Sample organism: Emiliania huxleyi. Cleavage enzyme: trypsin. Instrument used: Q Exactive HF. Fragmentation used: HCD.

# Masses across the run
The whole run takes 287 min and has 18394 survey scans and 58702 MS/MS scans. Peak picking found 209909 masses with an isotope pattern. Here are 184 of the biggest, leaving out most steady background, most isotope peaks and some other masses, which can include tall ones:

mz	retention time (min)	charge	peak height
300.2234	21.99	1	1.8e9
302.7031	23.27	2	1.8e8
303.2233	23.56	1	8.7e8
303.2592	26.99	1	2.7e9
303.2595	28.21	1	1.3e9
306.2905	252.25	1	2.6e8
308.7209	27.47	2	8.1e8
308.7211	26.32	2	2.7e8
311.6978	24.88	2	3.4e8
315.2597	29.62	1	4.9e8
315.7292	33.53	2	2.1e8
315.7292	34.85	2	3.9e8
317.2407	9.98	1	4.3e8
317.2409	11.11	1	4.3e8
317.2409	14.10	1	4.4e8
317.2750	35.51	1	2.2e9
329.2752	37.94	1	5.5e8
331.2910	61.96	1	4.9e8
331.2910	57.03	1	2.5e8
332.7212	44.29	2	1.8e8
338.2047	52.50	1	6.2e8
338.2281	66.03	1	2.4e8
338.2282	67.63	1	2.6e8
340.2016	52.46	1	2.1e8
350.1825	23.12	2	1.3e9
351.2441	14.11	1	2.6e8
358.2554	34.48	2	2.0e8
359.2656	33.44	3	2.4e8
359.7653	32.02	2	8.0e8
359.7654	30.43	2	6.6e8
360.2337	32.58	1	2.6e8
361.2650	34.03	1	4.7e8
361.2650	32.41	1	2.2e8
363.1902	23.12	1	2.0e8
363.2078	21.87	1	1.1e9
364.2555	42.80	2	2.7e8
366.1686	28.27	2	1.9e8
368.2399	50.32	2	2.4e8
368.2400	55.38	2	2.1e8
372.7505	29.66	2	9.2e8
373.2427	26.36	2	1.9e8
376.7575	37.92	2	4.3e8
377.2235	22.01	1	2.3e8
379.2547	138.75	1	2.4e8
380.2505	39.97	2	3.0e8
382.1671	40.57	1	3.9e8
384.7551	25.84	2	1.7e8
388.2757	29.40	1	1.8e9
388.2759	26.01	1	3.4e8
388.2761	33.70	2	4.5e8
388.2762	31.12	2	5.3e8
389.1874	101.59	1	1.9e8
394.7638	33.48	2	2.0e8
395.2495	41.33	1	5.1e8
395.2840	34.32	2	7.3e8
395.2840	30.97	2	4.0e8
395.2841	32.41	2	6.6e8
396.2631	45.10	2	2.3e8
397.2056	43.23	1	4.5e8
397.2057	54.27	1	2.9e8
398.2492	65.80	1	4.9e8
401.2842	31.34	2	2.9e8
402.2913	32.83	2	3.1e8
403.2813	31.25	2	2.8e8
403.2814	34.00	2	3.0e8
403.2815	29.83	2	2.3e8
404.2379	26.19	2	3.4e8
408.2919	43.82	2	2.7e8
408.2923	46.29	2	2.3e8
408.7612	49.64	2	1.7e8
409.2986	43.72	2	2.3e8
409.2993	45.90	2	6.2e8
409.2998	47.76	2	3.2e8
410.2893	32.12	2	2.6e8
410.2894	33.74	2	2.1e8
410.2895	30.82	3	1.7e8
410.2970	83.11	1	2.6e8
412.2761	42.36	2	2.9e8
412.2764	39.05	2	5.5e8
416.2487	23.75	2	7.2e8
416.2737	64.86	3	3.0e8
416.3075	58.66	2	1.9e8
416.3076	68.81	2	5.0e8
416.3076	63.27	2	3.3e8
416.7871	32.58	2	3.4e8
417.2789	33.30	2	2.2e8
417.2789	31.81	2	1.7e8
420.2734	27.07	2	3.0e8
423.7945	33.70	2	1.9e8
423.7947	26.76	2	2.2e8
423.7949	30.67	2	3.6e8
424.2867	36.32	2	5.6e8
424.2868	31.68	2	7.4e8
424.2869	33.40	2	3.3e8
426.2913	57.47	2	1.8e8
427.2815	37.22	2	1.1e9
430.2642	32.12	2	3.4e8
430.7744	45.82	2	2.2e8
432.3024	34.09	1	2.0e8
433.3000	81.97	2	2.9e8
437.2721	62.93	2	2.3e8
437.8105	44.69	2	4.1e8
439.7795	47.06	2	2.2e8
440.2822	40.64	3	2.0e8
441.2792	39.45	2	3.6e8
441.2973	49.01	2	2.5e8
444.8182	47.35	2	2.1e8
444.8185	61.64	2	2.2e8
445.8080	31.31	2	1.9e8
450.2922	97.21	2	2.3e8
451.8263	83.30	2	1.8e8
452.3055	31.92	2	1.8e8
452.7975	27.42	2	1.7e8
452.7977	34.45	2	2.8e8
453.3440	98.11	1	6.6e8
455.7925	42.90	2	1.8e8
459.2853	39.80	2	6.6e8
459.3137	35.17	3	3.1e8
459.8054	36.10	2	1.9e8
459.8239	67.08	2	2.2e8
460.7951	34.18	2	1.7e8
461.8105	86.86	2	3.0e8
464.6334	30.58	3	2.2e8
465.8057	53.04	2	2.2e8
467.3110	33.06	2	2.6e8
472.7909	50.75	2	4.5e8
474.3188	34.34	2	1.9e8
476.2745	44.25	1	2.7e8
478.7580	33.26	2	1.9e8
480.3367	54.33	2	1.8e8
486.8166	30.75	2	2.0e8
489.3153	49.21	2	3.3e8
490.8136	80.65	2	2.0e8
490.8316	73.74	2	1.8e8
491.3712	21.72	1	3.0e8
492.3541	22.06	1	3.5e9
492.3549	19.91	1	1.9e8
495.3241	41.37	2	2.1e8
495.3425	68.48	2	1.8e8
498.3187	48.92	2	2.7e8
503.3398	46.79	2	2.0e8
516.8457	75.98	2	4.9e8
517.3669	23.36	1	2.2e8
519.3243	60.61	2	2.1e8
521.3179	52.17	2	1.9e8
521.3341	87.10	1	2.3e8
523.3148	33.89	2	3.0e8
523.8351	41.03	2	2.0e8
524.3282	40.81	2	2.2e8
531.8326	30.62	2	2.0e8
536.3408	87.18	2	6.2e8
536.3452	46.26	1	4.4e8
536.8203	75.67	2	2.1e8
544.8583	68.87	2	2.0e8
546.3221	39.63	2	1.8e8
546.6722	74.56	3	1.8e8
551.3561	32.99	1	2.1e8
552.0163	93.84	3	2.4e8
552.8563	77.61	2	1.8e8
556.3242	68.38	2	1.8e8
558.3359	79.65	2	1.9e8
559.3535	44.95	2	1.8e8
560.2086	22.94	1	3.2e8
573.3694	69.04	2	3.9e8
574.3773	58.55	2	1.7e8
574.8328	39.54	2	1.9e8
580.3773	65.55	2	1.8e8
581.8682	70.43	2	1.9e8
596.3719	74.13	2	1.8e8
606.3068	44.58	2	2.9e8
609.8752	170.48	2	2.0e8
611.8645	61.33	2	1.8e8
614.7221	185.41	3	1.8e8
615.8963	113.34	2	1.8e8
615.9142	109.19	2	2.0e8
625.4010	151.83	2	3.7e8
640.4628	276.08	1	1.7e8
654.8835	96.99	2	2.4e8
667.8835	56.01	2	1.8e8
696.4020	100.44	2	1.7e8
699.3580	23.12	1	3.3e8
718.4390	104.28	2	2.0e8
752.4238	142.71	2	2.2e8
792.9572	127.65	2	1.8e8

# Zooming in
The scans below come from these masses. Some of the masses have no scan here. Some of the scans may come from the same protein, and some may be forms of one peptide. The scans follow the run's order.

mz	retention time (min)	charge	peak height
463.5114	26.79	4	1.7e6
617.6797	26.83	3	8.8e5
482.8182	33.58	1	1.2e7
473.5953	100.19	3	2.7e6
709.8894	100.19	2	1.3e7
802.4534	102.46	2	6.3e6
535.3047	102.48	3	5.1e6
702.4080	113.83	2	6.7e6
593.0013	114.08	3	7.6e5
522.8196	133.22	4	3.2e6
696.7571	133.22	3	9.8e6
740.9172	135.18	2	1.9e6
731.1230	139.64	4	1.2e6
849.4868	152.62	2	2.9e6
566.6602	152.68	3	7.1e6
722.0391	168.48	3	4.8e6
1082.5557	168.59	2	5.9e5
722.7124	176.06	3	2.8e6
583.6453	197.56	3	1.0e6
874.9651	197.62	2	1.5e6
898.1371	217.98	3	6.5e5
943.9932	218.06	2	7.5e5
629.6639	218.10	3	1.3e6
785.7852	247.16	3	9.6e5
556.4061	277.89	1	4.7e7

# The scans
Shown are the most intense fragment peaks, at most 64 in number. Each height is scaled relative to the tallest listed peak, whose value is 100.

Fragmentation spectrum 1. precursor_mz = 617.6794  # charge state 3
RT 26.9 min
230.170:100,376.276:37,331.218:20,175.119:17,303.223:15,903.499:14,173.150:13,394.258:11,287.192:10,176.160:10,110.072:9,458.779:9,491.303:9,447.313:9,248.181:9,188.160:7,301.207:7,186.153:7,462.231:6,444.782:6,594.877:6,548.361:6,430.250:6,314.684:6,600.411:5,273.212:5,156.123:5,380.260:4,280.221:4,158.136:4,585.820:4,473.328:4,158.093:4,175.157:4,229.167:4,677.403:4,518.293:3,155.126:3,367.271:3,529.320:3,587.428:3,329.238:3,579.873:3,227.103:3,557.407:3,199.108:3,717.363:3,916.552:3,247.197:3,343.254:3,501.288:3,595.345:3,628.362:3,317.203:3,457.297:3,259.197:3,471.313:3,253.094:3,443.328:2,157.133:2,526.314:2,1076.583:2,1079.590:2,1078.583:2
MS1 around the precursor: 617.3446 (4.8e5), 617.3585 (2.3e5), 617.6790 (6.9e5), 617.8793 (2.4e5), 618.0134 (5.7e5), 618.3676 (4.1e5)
First choice: (tmt)-K(tmt)AEEYGSHDK(tmt) - high
From: Isocitrate dehydrogenase, NADP-dependent (IDH1, R1CPY1)
Peak assignments: 376.276 (y1), 491.303 (y2), 628.362 (y3), 314.684 (y3++), 587.428 (b1), 394.258 (b3++), 916.552 (b4), 458.779 (b4++), 110.072 (H immonium), 230.170 (whole tag)

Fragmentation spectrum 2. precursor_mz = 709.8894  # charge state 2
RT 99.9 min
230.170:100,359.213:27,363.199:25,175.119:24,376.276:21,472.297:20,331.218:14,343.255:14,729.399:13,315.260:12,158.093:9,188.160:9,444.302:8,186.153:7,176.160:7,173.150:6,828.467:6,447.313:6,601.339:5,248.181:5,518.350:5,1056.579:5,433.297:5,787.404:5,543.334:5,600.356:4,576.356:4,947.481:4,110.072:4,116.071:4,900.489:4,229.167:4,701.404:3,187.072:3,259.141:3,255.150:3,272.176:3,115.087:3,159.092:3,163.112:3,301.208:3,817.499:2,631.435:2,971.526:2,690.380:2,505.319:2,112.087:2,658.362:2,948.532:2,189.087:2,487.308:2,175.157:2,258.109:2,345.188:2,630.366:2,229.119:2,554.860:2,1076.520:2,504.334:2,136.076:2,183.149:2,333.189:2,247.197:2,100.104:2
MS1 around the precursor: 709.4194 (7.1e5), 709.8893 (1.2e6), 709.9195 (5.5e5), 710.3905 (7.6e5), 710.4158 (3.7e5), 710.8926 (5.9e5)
First choice: (tmt)-LEAGEVIDSTR - high
From: Isocitrate dehydrogenase, NADP-dependent (IDH1, R1CPY1)
Peak assignments: 175.119 (y1), 363.199 (y3), 690.380 (y6), 947.481 (y9), 1076.520 (y10), 343.255 (b1), 472.297 (b2), 543.334 (b3), 600.356 (b4), 729.399 (b5), 828.467 (b6), 1056.579 (b8), 158.093 (y1-NH3), 259.141 (y2-NH3), 345.188 (y3-H2O), 315.260 (a1), 444.302 (a2), 701.404 (a5), 258.109 (int. EAG), 112.087 (R-NH3 immonium), 230.170 (whole tag)
Probable co-eluting peptide: (tmt)-ELEGEIAAK(tmt), 2+, precursor 709.42. Ions: 376.276 (y1), 447.313 (y2), 518.350 (y3), 601.339 (b3), 631.435 (y4), 658.362 (b4), 787.404 (b5), 817.499 (y6), 900.489 (b6), 971.526 (b7)

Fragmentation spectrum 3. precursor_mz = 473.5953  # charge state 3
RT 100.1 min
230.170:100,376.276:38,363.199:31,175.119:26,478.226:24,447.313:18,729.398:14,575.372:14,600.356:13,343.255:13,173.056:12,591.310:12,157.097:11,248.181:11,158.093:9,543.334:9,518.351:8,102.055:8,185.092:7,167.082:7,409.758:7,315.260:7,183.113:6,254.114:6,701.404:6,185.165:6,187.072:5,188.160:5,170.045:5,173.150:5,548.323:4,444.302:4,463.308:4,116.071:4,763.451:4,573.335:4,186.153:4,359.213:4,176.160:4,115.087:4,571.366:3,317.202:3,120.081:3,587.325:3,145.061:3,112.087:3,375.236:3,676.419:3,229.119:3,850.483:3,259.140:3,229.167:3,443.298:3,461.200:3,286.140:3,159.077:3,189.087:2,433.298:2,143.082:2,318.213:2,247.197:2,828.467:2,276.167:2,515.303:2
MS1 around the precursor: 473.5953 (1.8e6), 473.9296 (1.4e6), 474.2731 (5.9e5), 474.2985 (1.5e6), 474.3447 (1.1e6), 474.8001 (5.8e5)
The same neutral mass as scan 2, in a different charge state and at about the same time. The peaks in common include that scan's b1, b3, b4, b5, b6, y1 and y3.
First choice: (tmt)-LEAGEVIDSTR - high
From: Isocitrate dehydrogenase, NADP-dependent (IDH1, R1CPY1)
Peak assignments: 175.119 (y1), 276.167 (y2), 363.199 (y3), 478.226 (y4), 591.310 (y5), 343.255 (b1), 543.334 (b3), 600.356 (b4), 729.398 (b5), 828.467 (b6), 158.093 (y1-NH3), 259.140 (y2-NH3), 461.200 (y4-NH3), 315.260 (a1), 444.302 (a2), 701.404 (a5), 286.140 (int. GEV), 102.055 (E immonium), 112.087 (R-NH3 immonium), 230.170 (whole tag)

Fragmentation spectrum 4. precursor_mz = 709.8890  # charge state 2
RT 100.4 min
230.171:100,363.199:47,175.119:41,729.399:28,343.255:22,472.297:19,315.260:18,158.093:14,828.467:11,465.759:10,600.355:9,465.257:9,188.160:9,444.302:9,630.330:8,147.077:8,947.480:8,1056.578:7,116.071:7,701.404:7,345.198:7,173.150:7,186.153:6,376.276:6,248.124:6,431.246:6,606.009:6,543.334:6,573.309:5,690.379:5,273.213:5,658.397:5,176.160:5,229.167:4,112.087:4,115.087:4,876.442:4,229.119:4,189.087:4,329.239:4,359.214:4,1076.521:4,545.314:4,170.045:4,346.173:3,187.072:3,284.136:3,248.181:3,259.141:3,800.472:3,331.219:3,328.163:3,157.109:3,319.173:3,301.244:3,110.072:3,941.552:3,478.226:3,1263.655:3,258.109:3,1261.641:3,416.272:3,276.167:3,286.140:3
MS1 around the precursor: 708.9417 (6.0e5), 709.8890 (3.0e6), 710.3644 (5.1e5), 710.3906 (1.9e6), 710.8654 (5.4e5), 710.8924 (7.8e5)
The same neutral mass as scan 3, in a different charge state and at about the same time. Shared peaks include scan 3's b3, b4, b5, b6, y1, y2, y3 and y4.
First choice: (tmt)-LEAGEVIDSTR - high
From: Isocitrate dehydrogenase, NADP-dependent (IDH1, R1CPY1)
Peak assignments: 175.119 (y1), 276.167 (y2), 363.199 (y3), 478.226 (y4), 690.379 (y6), 876.442 (y8), 947.480 (y9), 1076.521 (y10), 343.255 (b1), 472.297 (b2), 543.334 (b3), 600.355 (b4), 729.399 (b5), 828.467 (b6), 941.552 (b7), 1056.578 (b8), 157.109 (y1-H2O), 158.093 (y1-NH3), 259.141 (y2-NH3), 346.173 (y3-NH3), 315.260 (a1), 444.302 (a2), 701.404 (a5), 800.472 (a6), 187.072 (int. GE), 189.087 (int. ST), 229.119 (int. EV), 258.109 (int. EAG), 286.140 (int. GEV), 112.087 (R-NH3 immonium), 230.171 (whole tag)

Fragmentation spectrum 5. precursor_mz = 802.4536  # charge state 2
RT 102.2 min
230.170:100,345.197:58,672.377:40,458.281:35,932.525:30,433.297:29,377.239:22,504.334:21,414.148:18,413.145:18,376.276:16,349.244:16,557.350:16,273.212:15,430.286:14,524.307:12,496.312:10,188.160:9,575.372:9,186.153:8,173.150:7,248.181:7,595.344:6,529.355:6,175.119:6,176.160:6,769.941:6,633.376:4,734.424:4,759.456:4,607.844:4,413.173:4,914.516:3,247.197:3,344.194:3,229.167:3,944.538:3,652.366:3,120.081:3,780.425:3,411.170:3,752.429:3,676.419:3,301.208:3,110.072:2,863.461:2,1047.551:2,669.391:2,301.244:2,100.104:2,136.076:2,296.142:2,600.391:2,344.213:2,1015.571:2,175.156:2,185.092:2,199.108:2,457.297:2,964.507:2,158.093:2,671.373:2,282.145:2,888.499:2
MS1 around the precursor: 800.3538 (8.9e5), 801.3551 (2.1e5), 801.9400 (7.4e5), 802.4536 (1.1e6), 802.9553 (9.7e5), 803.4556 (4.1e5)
First choice: (tmt)-DLVDPTTEAGK(tmt) - high
From: Isocitrate dehydrogenase, NADP-dependent (IDH1, R1CPY1)
Peak assignments: 376.276 (y1), 433.297 (y2), 504.334 (y3), 633.376 (y4), 734.424 (y5), 932.525 (y7), 1047.551 (y8), 345.197 (b1), 458.281 (b2), 557.350 (b3), 672.377 (b4), 914.516 (y7-H2O), 430.286 (a2), 529.355 (a3), 199.108 (int. PT), 230.170 (whole tag)

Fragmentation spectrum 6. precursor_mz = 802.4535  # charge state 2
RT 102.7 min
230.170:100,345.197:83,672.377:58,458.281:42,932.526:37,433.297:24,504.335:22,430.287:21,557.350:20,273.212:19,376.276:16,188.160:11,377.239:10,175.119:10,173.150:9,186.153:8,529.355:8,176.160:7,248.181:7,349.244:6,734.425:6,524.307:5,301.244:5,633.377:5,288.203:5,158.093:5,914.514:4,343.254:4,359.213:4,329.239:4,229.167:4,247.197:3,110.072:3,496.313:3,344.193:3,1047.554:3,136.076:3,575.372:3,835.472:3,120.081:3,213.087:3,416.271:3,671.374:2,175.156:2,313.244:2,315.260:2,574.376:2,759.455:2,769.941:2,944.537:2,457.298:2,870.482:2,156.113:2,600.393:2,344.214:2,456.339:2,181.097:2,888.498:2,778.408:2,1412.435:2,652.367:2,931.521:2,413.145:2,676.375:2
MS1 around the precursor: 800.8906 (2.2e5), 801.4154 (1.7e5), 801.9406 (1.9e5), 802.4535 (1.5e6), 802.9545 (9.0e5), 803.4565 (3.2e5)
Same precursor as scan 5. Shared peaks include scan 5's b4, y1, y2, y3, y4, y5, y7 and y8.
First choice: (tmt)-DLVDPTTEAGK(tmt) - high
From: Isocitrate dehydrogenase, NADP-dependent (IDH1, R1CPY1)
Peak assignments: 376.276 (y1), 433.297 (y2), 504.335 (y3), 633.377 (y4), 734.425 (y5), 835.472 (y6), 932.526 (y7), 1047.554 (y8), 345.197 (b1), 458.281 (b2), 557.350 (b3), 672.377 (b4), 870.482 (b6), 416.271 (y2-NH3), 914.514 (y7-H2O), 430.287 (a2), 529.355 (a3), 213.087 (int. DP), 230.170 (whole tag)

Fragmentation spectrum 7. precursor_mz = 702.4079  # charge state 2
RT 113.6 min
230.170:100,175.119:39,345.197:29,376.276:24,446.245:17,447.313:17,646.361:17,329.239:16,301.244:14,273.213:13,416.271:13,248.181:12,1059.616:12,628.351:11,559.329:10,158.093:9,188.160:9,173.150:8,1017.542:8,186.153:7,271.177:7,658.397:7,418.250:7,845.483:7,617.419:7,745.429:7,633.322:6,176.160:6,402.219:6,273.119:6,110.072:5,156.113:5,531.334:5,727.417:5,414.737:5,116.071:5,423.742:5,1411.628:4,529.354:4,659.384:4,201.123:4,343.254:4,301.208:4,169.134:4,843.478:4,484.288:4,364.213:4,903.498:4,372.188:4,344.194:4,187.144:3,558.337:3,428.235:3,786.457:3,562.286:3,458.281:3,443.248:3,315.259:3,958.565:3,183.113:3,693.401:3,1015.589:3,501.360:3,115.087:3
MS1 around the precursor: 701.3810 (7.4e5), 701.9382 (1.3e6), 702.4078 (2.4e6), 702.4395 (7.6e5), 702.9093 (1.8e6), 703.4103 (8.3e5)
First choice: (tmt)-DTISVTGNVLR - high
From: Isocitrate dehydrogenase, NADP-dependent (IDH1, R1CPY1)
Peak assignments: 175.119 (y1), 558.337 (y5), 659.384 (y6), 845.483 (y8), 958.565 (y9), 1059.616 (y10), 345.197 (b1), 446.245 (b2), 559.329 (b3), 646.361 (b4), 745.429 (b5), 903.498 (b7), 1017.542 (b8), 158.093 (y1-NH3), 271.177 (y2-NH3), 484.288 (y4-NH3), 414.737 (y8-NH3++), 428.235 (b2-H2O), 628.351 (b4-H2O), 727.417 (b5-H2O), 418.250 (a2), 531.334 (a3), 693.401 (precursor-H2O++), 273.119 (int. TGN), 372.188 (int. VTGN), 230.170 (whole tag)

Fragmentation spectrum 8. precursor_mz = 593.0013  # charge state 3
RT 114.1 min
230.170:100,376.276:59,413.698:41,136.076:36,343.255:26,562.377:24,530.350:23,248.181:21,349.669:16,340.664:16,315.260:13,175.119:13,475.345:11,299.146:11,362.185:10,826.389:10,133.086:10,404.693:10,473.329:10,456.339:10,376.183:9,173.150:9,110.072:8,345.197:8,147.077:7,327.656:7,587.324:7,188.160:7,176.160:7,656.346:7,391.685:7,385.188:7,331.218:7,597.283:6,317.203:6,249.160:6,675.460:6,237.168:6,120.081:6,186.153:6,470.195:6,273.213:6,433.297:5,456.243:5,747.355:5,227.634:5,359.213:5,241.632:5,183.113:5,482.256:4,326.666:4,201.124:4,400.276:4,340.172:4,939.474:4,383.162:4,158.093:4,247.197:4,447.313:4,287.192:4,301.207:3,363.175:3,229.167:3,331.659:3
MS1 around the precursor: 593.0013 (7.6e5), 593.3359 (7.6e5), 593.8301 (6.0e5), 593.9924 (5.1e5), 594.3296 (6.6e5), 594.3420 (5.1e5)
First choice: (tmt)-DHDTAGLYLSVK(tmt) - high
From: Isocitrate dehydrogenase, NADP-dependent (IDH1, R1CPY1)
Peak assignments: 376.276 (y1), 475.345 (y2), 562.377 (y3), 675.460 (y4), 345.197 (b1), 482.256 (b2), 241.632 (b2++), 597.283 (b3), 299.146 (b3++), 349.669 (b4++), 385.188 (b5++), 826.389 (b6), 413.698 (b6++), 939.474 (b7), 340.664 (b4-H2O++), 376.183 (b5-H2O++), 404.693 (b6-H2O++), 317.203 (a1), 587.324 (precursor-NH3+++), 183.113 (int. LS-H2O), 201.124 (int. LS), 110.072 (H immonium), 136.076 (Y immonium), 230.170 (whole tag)

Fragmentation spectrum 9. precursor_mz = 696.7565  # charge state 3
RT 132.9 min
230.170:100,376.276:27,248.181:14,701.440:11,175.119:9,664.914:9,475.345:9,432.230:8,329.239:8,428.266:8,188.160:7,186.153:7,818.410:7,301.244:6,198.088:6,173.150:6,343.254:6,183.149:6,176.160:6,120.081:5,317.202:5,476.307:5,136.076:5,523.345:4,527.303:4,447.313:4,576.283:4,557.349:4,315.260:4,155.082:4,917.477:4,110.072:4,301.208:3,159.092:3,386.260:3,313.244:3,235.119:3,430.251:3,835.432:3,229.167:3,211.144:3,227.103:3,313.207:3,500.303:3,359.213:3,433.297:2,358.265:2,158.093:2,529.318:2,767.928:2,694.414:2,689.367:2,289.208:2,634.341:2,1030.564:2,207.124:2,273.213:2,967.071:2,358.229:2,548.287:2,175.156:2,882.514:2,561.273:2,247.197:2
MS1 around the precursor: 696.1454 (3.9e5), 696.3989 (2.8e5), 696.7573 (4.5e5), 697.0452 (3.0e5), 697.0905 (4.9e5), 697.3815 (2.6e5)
First choice: (tmt)-SDGSIEVLK(tmt)PEVK(tmt) - high
From: Isocitrate dehydrogenase, NADP-dependent (IDH1, R1CPY1)
Peak assignments: 376.276 (y1), 475.345 (y2), 701.440 (y4), 317.202 (b1), 432.230 (b2), 576.283 (b4), 689.367 (b5), 818.410 (b6), 917.477 (b7), 1030.564 (b8), 694.414 (b9++), 358.265 (y1-H2O), 289.208 (a1), 548.287 (a4), 230.170 (whole tag)

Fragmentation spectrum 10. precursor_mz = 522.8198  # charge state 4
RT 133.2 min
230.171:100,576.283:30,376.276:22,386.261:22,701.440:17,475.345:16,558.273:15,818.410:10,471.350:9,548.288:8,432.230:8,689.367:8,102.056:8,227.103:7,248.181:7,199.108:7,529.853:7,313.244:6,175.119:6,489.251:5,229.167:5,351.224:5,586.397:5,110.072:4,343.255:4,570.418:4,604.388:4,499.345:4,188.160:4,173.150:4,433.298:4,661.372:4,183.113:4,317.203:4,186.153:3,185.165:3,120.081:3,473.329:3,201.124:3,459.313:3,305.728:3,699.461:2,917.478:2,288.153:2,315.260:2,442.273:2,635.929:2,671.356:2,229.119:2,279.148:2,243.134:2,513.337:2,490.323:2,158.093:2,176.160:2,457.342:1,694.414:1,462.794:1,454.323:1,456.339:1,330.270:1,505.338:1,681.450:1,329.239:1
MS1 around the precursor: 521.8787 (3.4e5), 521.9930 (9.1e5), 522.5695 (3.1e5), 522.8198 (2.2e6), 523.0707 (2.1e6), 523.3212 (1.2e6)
The same neutral mass as scan 9, at another charge and at about the same time. Shared peaks include that scan's b4, b5, b6, b7, b9++, y1, y2 and y4.
First choice: (tmt)-SDGSIEVLK(tmt)PEVK(tmt) - high
From: Isocitrate dehydrogenase, NADP-dependent (IDH1, R1CPY1)
Peak assignments: 376.276 (y1), 475.345 (y2), 604.388 (y3), 701.440 (y4), 351.224 (y4++), 529.853 (y5++), 586.397 (y6++), 635.929 (y7++), 317.203 (b1), 432.230 (b2), 489.251 (b3), 576.283 (b4), 689.367 (b5), 818.410 (b6), 917.478 (b7), 694.414 (b9++), 558.273 (b4-H2O), 671.356 (b5-H2O), 548.288 (a4), 661.372 (a5), 570.418 (int. VLK(tmt)), 699.461 (int. EVLK(tmt)), 102.056 (E immonium), 230.171 (whole tag)

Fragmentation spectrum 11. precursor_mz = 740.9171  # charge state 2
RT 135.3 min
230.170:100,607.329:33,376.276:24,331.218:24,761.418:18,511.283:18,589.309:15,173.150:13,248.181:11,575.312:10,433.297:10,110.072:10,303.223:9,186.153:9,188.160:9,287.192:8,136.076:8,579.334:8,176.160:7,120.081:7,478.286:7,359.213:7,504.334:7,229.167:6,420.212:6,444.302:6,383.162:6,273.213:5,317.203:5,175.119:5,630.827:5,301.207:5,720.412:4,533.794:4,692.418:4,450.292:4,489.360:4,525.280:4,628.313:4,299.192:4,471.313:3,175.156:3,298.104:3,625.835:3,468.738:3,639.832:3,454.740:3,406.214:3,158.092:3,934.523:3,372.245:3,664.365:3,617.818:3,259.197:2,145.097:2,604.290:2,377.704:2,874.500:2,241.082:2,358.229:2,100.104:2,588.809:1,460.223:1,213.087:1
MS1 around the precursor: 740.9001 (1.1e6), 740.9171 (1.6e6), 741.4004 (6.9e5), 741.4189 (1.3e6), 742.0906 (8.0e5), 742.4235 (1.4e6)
First choice: (tmt)-TFELPC(cam)AGK(tmt) - high
From: Isocitrate dehydrogenase, NADP-dependent (IDH1, R1CPY1)
Peak assignments: 376.276 (y1), 433.297 (y2), 504.334 (y3), 664.365 (y4), 761.418 (y5), 874.500 (y6), 331.218 (b1), 478.286 (b2), 607.329 (b3), 720.412 (b4), 303.223 (a1), 450.292 (a2), 579.334 (a3), 692.418 (a4), 120.081 (F immonium), 230.170 (whole tag)

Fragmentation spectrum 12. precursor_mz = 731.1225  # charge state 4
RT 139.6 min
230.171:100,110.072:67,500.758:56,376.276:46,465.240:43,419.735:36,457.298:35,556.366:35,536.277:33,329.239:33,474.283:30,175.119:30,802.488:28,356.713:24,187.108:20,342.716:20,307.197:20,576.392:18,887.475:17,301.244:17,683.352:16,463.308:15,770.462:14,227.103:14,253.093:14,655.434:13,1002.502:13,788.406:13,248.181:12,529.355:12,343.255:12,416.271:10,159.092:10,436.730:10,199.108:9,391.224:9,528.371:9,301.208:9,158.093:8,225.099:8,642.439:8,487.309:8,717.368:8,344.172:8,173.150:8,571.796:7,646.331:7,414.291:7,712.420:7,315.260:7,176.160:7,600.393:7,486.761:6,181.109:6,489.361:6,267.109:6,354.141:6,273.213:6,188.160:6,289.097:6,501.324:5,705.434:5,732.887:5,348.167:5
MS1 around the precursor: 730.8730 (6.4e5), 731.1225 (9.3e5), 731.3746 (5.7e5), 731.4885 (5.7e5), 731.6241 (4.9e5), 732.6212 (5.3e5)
First choice: (tmt)-VQVVDNQSHEVVM(ox)AHDVAAGDIWR selected as M+1 - high
From: Isocitrate dehydrogenase, NADP-dependent (IDH1, R1CPY1)
Peak assignments: 175.119 (y1), 474.283 (y3), 646.331 (y5), 717.368 (y6), 788.406 (y7), 887.475 (y8), 1002.502 (y9), 329.239 (b1), 457.298 (b2), 556.366 (b3), 655.434 (b4), 770.462 (b5), 683.352 (b10++), 732.887 (b11++), 158.093 (y1-NH3), 344.172 (y2-NH3), 301.244 (a1), 528.371 (a3), 354.141 (int. SHE), 110.072 (H immonium), 159.092 (W immonium), 230.171 (whole tag)

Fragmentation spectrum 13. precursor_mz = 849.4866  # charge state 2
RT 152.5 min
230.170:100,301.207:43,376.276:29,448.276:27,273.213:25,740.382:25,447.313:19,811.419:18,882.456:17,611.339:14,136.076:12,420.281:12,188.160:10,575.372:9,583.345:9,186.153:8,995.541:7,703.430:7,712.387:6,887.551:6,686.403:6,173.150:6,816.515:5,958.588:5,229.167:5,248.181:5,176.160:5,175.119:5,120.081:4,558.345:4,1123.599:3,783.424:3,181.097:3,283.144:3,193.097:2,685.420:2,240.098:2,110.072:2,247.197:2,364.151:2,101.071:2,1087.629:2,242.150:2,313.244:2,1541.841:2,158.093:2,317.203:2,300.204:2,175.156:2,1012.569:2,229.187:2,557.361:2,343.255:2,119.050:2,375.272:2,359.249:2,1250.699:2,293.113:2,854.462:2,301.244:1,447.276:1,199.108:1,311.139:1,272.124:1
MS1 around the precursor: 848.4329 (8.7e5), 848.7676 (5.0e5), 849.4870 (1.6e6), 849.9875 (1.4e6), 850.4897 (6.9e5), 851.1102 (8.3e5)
First choice: (tmt)-AFYEAALQQAK(tmt) - high
From: Isocitrate dehydrogenase, NADP-dependent (IDH1, R1CPY1)
Peak assignments: 376.276 (y1), 447.313 (y2), 575.372 (y3), 703.430 (y4), 816.515 (y5), 887.551 (y6), 958.588 (y7), 1087.629 (y8), 1250.699 (y9), 301.207 (b1), 448.276 (b2), 611.339 (b3), 740.382 (b4), 811.419 (b5), 882.456 (b6), 995.541 (b7), 1123.599 (b8), 359.249 (y1-NH3), 557.361 (y3-H2O), 558.345 (y3-NH3), 685.420 (y4-H2O), 686.403 (y4-NH3), 273.213 (a1), 420.281 (a2), 583.345 (a3), 712.387 (a4), 783.424 (a5), 854.462 (a6), 242.150 (int. LQ), 272.124 (int. EAA), 283.144 (int. FY-CO), 293.113 (int. YE), 311.139 (int. FY), 364.151 (int. YEA), 101.071 (Q immonium), 120.081 (F immonium), 136.076 (Y immonium), 230.170 (whole tag)

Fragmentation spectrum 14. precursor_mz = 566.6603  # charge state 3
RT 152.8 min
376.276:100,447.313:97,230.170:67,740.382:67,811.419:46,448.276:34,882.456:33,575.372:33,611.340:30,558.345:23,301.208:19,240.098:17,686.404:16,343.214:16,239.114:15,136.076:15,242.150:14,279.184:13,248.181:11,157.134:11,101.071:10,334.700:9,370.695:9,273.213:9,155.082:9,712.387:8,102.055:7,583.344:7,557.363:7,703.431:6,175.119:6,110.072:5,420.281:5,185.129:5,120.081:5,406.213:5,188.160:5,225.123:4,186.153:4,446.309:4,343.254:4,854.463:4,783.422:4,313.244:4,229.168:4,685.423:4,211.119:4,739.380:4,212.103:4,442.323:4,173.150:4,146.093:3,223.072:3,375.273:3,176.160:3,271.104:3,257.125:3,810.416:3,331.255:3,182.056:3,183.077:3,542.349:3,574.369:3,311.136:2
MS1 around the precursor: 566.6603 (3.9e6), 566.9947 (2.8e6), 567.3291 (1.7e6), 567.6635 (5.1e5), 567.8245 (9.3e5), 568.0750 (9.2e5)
Same neutral mass as scan 13, in a different charge state and at about the same time. Recurring here: that scan's b3, b4, b5, b6, y1, y2, y3 and y4.
First choice: (tmt)-AFYEAALQQAK(tmt) - high
From: Isocitrate dehydrogenase, NADP-dependent (IDH1, R1CPY1)
Peak assignments: 376.276 (y1), 447.313 (y2), 575.372 (y3), 703.431 (y4), 301.208 (b1), 448.276 (b2), 611.340 (b3), 740.382 (b4), 811.419 (b5), 882.456 (b6), 557.363 (y3-H2O), 558.345 (y3-NH3), 685.423 (y4-H2O), 686.404 (y4-NH3), 273.213 (a1), 420.281 (a2), 583.344 (a3), 712.387 (a4), 783.422 (a5), 854.463 (a6), 157.134 (int. AL-CO), 185.129 (int. AL), 242.150 (int. LQ), 257.125 (int. QQ), 101.071 (Q immonium), 102.055 (E immonium), 120.081 (F immonium), 136.076 (Y immonium), 230.170 (whole tag)

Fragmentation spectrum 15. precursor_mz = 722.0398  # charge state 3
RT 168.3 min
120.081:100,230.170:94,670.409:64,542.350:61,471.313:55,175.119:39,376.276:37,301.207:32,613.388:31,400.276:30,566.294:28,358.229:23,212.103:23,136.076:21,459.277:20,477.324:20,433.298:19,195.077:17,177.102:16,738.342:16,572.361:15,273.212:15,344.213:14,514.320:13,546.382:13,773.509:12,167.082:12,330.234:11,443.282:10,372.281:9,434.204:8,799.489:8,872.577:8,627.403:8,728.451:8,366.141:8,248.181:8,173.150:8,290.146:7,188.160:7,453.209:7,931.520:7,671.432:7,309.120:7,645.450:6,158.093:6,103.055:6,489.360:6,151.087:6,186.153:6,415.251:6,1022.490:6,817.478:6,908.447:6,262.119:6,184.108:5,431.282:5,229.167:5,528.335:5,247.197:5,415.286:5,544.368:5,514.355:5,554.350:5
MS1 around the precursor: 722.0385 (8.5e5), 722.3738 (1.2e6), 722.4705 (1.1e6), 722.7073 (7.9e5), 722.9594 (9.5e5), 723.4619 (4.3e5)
First choice: (tmt)-AVAAAGFNPNNGLGDLYDR - high
From: Isocitrate dehydrogenase, NADP-dependent (IDH1, R1CPY1)
Peak assignments: 175.119 (y1), 290.146 (y2), 453.209 (y3), 566.294 (y4), 738.342 (y6), 908.447 (y8), 1022.490 (y9), 301.207 (b1), 400.276 (b2), 471.313 (b3), 542.350 (b4), 613.388 (b5), 670.409 (b6), 817.478 (b7), 931.520 (b8), 158.093 (y1-NH3), 273.212 (a1), 372.281 (a2), 514.355 (a4), 184.108 (int. NP-CO), 212.103 (int. NP), 262.119 (int. FN), 120.081 (F immonium), 136.076 (Y immonium), 230.170 (whole tag)

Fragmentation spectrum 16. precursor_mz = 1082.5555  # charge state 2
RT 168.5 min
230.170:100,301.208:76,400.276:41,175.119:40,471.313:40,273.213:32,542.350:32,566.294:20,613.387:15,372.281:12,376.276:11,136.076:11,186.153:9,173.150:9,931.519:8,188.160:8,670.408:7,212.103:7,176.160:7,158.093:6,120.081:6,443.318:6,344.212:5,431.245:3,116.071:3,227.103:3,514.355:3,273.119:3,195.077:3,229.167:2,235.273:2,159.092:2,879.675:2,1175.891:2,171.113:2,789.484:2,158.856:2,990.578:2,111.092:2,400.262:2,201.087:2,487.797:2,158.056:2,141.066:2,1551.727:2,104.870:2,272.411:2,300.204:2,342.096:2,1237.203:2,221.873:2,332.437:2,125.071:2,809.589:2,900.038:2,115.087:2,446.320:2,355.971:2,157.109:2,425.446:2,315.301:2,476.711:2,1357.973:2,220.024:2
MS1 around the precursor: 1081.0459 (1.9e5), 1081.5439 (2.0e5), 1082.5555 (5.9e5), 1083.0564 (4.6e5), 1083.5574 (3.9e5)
Same neutral mass as scan 15, at another charge and at about the same time. The peaks in common include scan 15's b2, b3, b4, b5, b6, b8, y1 and y4.
First choice: (tmt)-AVAAAGFNPNNGLGDLYDR - high
From: Isocitrate dehydrogenase, NADP-dependent (IDH1, R1CPY1)
Peak assignments: 175.119 (y1), 566.294 (y4), 1551.727 (y14), 301.208 (b1), 400.276 (b2), 471.313 (b3), 542.350 (b4), 613.387 (b5), 670.408 (b6), 931.519 (b8), 157.109 (y1-H2O), 158.093 (y1-NH3), 273.119 (y2-NH3), 273.213 (a1), 372.281 (a2), 443.318 (a3), 514.355 (a4), 171.113 (int. VA), 212.103 (int. NP), 120.081 (F immonium), 136.076 (Y immonium), 230.170 (whole tag)

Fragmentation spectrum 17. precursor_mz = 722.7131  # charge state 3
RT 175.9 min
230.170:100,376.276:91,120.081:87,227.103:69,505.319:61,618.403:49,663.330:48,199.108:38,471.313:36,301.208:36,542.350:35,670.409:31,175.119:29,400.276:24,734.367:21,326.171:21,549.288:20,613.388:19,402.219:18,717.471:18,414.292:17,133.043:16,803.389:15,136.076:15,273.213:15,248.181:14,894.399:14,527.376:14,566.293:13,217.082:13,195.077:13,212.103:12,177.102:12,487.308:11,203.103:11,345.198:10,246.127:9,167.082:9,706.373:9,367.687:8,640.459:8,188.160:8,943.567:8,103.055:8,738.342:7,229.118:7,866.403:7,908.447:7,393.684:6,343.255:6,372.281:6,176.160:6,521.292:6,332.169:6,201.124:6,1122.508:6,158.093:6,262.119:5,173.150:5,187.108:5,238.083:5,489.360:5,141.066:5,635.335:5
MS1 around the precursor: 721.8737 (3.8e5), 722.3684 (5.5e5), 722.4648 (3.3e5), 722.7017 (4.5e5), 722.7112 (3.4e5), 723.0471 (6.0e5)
First choice: (tmt)-AVAAAGFNPNNGLGDLYDR selected as M+2 - medium
From: Isocitrate dehydrogenase, NADP-dependent (IDH1, R1CPY1), if the peptide is right
Peak assignments: 175.119 (y1), 566.293 (y4), 738.342 (y6), 908.447 (y8), 301.208 (b1), 400.276 (b2), 471.313 (b3), 542.350 (b4), 613.388 (b5), 670.409 (b6), 158.093 (y1-NH3), 273.213 (a1), 372.281 (a2), 120.081 (F immonium), 136.076 (Y immonium), 230.170 (whole tag)

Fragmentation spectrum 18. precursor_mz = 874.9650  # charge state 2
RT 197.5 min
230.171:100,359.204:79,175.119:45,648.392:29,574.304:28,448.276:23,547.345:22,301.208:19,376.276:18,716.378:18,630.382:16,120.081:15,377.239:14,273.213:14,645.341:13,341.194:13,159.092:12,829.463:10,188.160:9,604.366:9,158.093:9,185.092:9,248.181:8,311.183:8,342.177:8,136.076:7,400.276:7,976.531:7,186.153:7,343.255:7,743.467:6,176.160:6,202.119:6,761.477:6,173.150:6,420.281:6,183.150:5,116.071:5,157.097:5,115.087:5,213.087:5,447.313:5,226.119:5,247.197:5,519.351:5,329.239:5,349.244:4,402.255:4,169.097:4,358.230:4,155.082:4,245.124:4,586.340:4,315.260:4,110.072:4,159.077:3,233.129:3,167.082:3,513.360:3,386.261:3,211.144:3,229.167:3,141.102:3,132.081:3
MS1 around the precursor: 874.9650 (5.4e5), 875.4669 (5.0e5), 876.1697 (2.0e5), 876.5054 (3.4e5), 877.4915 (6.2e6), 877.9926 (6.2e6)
First choice: (tmt)-ATGDAAIFWLDPSR - high
From: Isocitrate dehydrogenase, NADP-dependent (IDH1, R1CPY1)
Peak assignments: 175.119 (y1), 359.204 (y3), 301.208 (b1), 402.255 (b2), 574.304 (b4), 645.341 (b5), 716.378 (b6), 829.463 (b7), 976.531 (b8), 158.093 (y1-NH3), 245.124 (y2-NH3), 341.194 (y3-H2O), 342.177 (y3-NH3), 273.213 (a1), 157.097 (int. PS-CO), 159.077 (int. TG), 167.082 (int. PS-H2O), 185.092 (int. PS), 213.087 (int. DP), 120.081 (F immonium), 159.092 (W immonium), 230.171 (whole tag)

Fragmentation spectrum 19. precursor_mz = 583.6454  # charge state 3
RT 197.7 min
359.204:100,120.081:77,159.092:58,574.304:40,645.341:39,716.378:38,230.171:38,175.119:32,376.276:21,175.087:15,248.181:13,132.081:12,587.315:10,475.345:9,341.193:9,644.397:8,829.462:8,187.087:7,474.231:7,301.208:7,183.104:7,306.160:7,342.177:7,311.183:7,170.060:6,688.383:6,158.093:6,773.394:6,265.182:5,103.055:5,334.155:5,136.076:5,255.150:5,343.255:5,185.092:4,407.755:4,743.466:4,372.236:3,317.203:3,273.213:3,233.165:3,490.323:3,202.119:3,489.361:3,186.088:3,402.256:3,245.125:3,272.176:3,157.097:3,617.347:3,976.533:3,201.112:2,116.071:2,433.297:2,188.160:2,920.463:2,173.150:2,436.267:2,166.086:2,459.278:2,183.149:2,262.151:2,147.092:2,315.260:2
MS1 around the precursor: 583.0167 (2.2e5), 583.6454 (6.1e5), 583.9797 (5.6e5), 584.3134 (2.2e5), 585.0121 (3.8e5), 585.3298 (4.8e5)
The same neutral mass as scan 18, at another charge and at about the same time. Shared peaks include scan 18's b2, b4, b5, b6, b7, b8, y1 and y3.
First choice: (tmt)-ATGDAAIFWLDPSR - high
From: Isocitrate dehydrogenase, NADP-dependent (IDH1, R1CPY1)
Peak assignments: 175.119 (y1), 262.151 (y2), 359.204 (y3), 474.231 (y4), 587.315 (y5), 773.394 (y6), 920.463 (y7), 301.208 (b1), 402.256 (b2), 459.278 (b3), 574.304 (b4), 645.341 (b5), 716.378 (b6), 829.462 (b7), 976.533 (b8), 158.093 (y1-NH3), 245.125 (y2-NH3), 341.193 (y3-H2O), 342.177 (y3-NH3), 273.213 (a1), 617.347 (a5), 688.383 (a6), 157.097 (int. PS-CO), 185.092 (int. PS), 306.160 (int. FW-CO), 334.155 (int. FW), 120.081 (F immonium), 159.092 (W immonium), 230.171 (whole tag)

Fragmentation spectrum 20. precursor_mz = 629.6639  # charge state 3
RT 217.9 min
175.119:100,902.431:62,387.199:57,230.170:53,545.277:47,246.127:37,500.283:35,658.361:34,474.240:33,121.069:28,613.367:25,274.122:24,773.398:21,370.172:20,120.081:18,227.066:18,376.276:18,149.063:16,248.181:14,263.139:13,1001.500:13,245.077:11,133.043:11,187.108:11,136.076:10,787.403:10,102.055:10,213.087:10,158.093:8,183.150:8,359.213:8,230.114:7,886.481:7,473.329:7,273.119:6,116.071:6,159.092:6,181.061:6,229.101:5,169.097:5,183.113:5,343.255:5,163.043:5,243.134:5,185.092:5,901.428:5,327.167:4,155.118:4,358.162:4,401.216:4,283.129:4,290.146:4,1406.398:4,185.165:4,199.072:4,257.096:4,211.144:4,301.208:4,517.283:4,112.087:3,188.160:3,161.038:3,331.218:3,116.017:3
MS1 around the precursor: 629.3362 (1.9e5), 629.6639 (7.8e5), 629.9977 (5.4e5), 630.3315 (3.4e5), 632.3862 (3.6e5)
First choice: (tmt)-EDALEDVIC(cam)IIPDR - high
From: Isocitrate dehydrogenase, NADP-dependent (IDH1, R1CPY1)
Peak assignments: 175.119 (y1), 290.146 (y2), 387.199 (y3), 500.283 (y4), 613.367 (y5), 773.398 (y6), 886.481 (y7), 359.213 (b1), 474.240 (b2), 545.277 (b3), 658.361 (b4), 787.403 (b5), 902.431 (b6), 1001.500 (b7), 158.093 (y1-NH3), 273.119 (y2-NH3), 370.172 (y3-NH3), 331.218 (a1), 517.283 (a3), 183.150 (int. IP-CO), 185.092 (int. PD-CO), 211.144 (int. IP), 213.087 (int. PD), 227.066 (int. ED-H2O), 243.134 (int. LE), 245.077 (int. ED), 246.127 (int. IC(cam)-CO), 274.122 (int. IC(cam)), 358.162 (int. LED), 102.055 (E immonium), 112.087 (R-NH3 immonium), 133.043 (C(cam) immonium), 230.170 (whole tag)

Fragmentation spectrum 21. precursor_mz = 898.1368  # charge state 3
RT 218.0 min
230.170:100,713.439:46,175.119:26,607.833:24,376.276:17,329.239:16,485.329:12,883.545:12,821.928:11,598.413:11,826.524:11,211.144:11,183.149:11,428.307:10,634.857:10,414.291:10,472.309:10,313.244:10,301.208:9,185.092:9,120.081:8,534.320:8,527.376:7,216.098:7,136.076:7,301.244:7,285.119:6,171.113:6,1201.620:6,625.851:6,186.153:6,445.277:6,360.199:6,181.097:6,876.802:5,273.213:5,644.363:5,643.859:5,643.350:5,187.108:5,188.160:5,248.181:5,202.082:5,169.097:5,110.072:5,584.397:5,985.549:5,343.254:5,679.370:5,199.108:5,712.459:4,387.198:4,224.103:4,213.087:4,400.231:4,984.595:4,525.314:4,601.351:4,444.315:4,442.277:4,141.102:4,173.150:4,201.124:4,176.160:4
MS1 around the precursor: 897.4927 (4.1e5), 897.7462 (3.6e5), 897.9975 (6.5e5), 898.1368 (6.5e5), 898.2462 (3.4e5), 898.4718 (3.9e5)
First choice: (tmt)-M(ox)WNK(tmt)EDALEDVIC(cam)IIPDR selected as M+1 - low
From: Isocitrate dehydrogenase, NADP-dependent (IDH1, R1CPY1), if the peptide is right
Peak assignments: 175.119 (y1), 387.198 (y3), 985.549 (y8), 1201.620 (b16++), 230.170 (whole tag)

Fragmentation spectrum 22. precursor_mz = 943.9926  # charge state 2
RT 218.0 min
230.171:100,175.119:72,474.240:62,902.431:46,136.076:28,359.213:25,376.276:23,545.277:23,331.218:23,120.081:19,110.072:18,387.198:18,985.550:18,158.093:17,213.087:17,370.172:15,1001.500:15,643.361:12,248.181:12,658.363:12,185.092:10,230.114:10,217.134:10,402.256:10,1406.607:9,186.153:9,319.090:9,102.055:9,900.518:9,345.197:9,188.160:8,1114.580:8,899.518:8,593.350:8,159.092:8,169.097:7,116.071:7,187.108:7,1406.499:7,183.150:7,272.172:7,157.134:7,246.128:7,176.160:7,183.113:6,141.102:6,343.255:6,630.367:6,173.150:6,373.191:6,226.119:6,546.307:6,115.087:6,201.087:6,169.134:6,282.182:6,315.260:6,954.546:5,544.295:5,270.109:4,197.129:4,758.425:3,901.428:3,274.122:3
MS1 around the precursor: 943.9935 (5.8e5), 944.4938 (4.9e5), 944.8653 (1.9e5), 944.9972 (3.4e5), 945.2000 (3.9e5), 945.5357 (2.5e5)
Same neutral mass as scan 20, at another charge and at about the same time. Recurring here: scan 20's b1, b2, b3, b4, b6, b7, y1 and y3.
First choice: (tmt)-EDALEDVIC(cam)IIPDR - high
From: Isocitrate dehydrogenase, NADP-dependent (IDH1, R1CPY1)
Peak assignments: 175.119 (y1), 387.198 (y3), 985.550 (y8), 359.213 (b1), 474.240 (b2), 545.277 (b3), 658.363 (b4), 902.431 (b6), 1001.500 (b7), 1114.580 (b8), 158.093 (y1-NH3), 370.172 (y3-NH3), 331.218 (a1), 630.367 (a4), 185.092 (int. PD-CO), 213.087 (int. PD), 246.128 (int. IC(cam)-CO), 274.122 (int. IC(cam)), 373.191 (int. VIC(cam)), 102.055 (E immonium), 230.171 (whole tag)

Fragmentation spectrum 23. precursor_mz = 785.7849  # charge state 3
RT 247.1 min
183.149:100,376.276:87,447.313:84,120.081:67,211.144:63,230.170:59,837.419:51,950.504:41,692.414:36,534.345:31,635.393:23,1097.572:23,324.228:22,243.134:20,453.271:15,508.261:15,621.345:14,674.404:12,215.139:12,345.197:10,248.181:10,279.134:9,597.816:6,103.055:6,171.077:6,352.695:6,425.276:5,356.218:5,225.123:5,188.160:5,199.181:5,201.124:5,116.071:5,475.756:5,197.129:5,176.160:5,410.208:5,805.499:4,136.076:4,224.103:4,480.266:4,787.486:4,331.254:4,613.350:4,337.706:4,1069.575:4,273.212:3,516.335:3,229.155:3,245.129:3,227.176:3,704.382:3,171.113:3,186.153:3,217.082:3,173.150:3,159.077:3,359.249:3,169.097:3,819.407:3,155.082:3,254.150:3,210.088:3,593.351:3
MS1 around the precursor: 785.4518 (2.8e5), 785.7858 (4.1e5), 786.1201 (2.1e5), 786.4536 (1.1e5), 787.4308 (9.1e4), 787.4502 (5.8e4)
First choice: (tmt)-DYLTDLFPIIELGTSAK(tmt) selected as M+1 - medium; else (tmt)-DYLTDLFPILELGTSAK(tmt) selected as M+1 - very low
The I/L forms fit the peaks equally well.
From: Isocitrate dehydrogenase, NADP-dependent (IDH1, R1CPY1)
Peak assignments (top candidate): 376.276 (y1), 447.313 (y2), 534.345 (y3), 635.393 (y4), 692.414 (y5), 805.499 (y6), 345.197 (b1), 508.261 (b2), 621.345 (b3), 837.419 (b5), 950.504 (b6), 1097.572 (b7), 359.249 (y1-NH3), 516.335 (y3-H2O), 674.404 (y5-H2O), 337.706 (y5-H2O++), 787.486 (y6-H2O), 704.382 (b4-H2O), 819.407 (b5-H2O), 480.266 (a2), 593.351 (a3), 1069.575 (a7), 159.077 (int. GT), 171.113 (int. LG), 183.149 (int. PI-CO), 197.129 (int. LT-H2O), 199.181 (int. II-CO), 211.144 (int. PI), 215.139 (int. LT), 217.082 (int. TD), 225.123 (int. IE-H2O), 227.176 (int. II), 243.134 (int. IE), 245.129 (int. FP), 324.228 (int. PII), 356.218 (int. IIE), 453.271 (int. PIIE), 120.081 (F immonium), 136.076 (Y immonium), 230.170 (whole tag)

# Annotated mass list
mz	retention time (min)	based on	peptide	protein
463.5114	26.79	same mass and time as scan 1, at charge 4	(tmt)-K(tmt)AEEYGSHDK(tmt)	IDH1
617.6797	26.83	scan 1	(tmt)-K(tmt)AEEYGSHDK(tmt)	IDH1
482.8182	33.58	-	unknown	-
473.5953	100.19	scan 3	(tmt)-LEAGEVIDSTR	IDH1
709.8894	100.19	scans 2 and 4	(tmt)-LEAGEVIDSTR	IDH1
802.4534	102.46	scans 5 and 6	(tmt)-DLVDPTTEAGK(tmt)	IDH1
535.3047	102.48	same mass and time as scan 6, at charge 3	(tmt)-DLVDPTTEAGK(tmt)	IDH1
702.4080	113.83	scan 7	(tmt)-DTISVTGNVLR	IDH1
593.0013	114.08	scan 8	(tmt)-DHDTAGLYLSVK(tmt)	IDH1
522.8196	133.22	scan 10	(tmt)-SDGSIEVLK(tmt)PEVK(tmt)	IDH1
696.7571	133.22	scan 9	(tmt)-SDGSIEVLK(tmt)PEVK(tmt)	IDH1
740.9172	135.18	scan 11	(tmt)-TFELPC(cam)AGK(tmt)	IDH1
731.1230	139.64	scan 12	(tmt)-VQVVDNQSHEVVM(ox)AHDVAAGDIWR selected as M+1	IDH1
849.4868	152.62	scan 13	(tmt)-AFYEAALQQAK(tmt)	IDH1
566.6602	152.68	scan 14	(tmt)-AFYEAALQQAK(tmt)	IDH1
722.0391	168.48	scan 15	(tmt)-AVAAAGFNPNNGLGDLYDR	IDH1
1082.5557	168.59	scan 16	(tmt)-AVAAAGFNPNNGLGDLYDR	IDH1
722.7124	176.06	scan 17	(tmt)-AVAAAGFNPNNGLGDLYDR selected as M+2 (uncertain)	IDH1, if the peptide is right
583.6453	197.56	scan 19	(tmt)-ATGDAAIFWLDPSR	IDH1
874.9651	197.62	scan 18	(tmt)-ATGDAAIFWLDPSR	IDH1
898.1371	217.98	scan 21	(tmt)-M(ox)WNK(tmt)EDALEDVIC(cam)IIPDR selected as M+1 (only a guess)	IDH1, if the peptide is right
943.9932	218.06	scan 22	(tmt)-EDALEDVIC(cam)IIPDR	IDH1
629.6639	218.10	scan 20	(tmt)-EDALEDVIC(cam)IIPDR	IDH1
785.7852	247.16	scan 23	(tmt)-DYLTDLFPIIELGTSAK(tmt) selected as M+1 (I or L uncertain)	IDH1
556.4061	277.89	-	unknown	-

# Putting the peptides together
- Scans 1, 2, 3, 4, 5, 6, 7, 8, 9, 10, 11, 12, 13, 14, 15, 16, 18, 19, 20, 22 and 23: 13 peptides of Isocitrate dehydrogenase, NADP-dependent (IDH1, R1CPY1). These scans cover residues 223-246, 254-264, 297-326, 390-403, 439-481, 514-527, 543-554 and 572-599 of its 767 residues. Scans 17 and 21 may belong here too.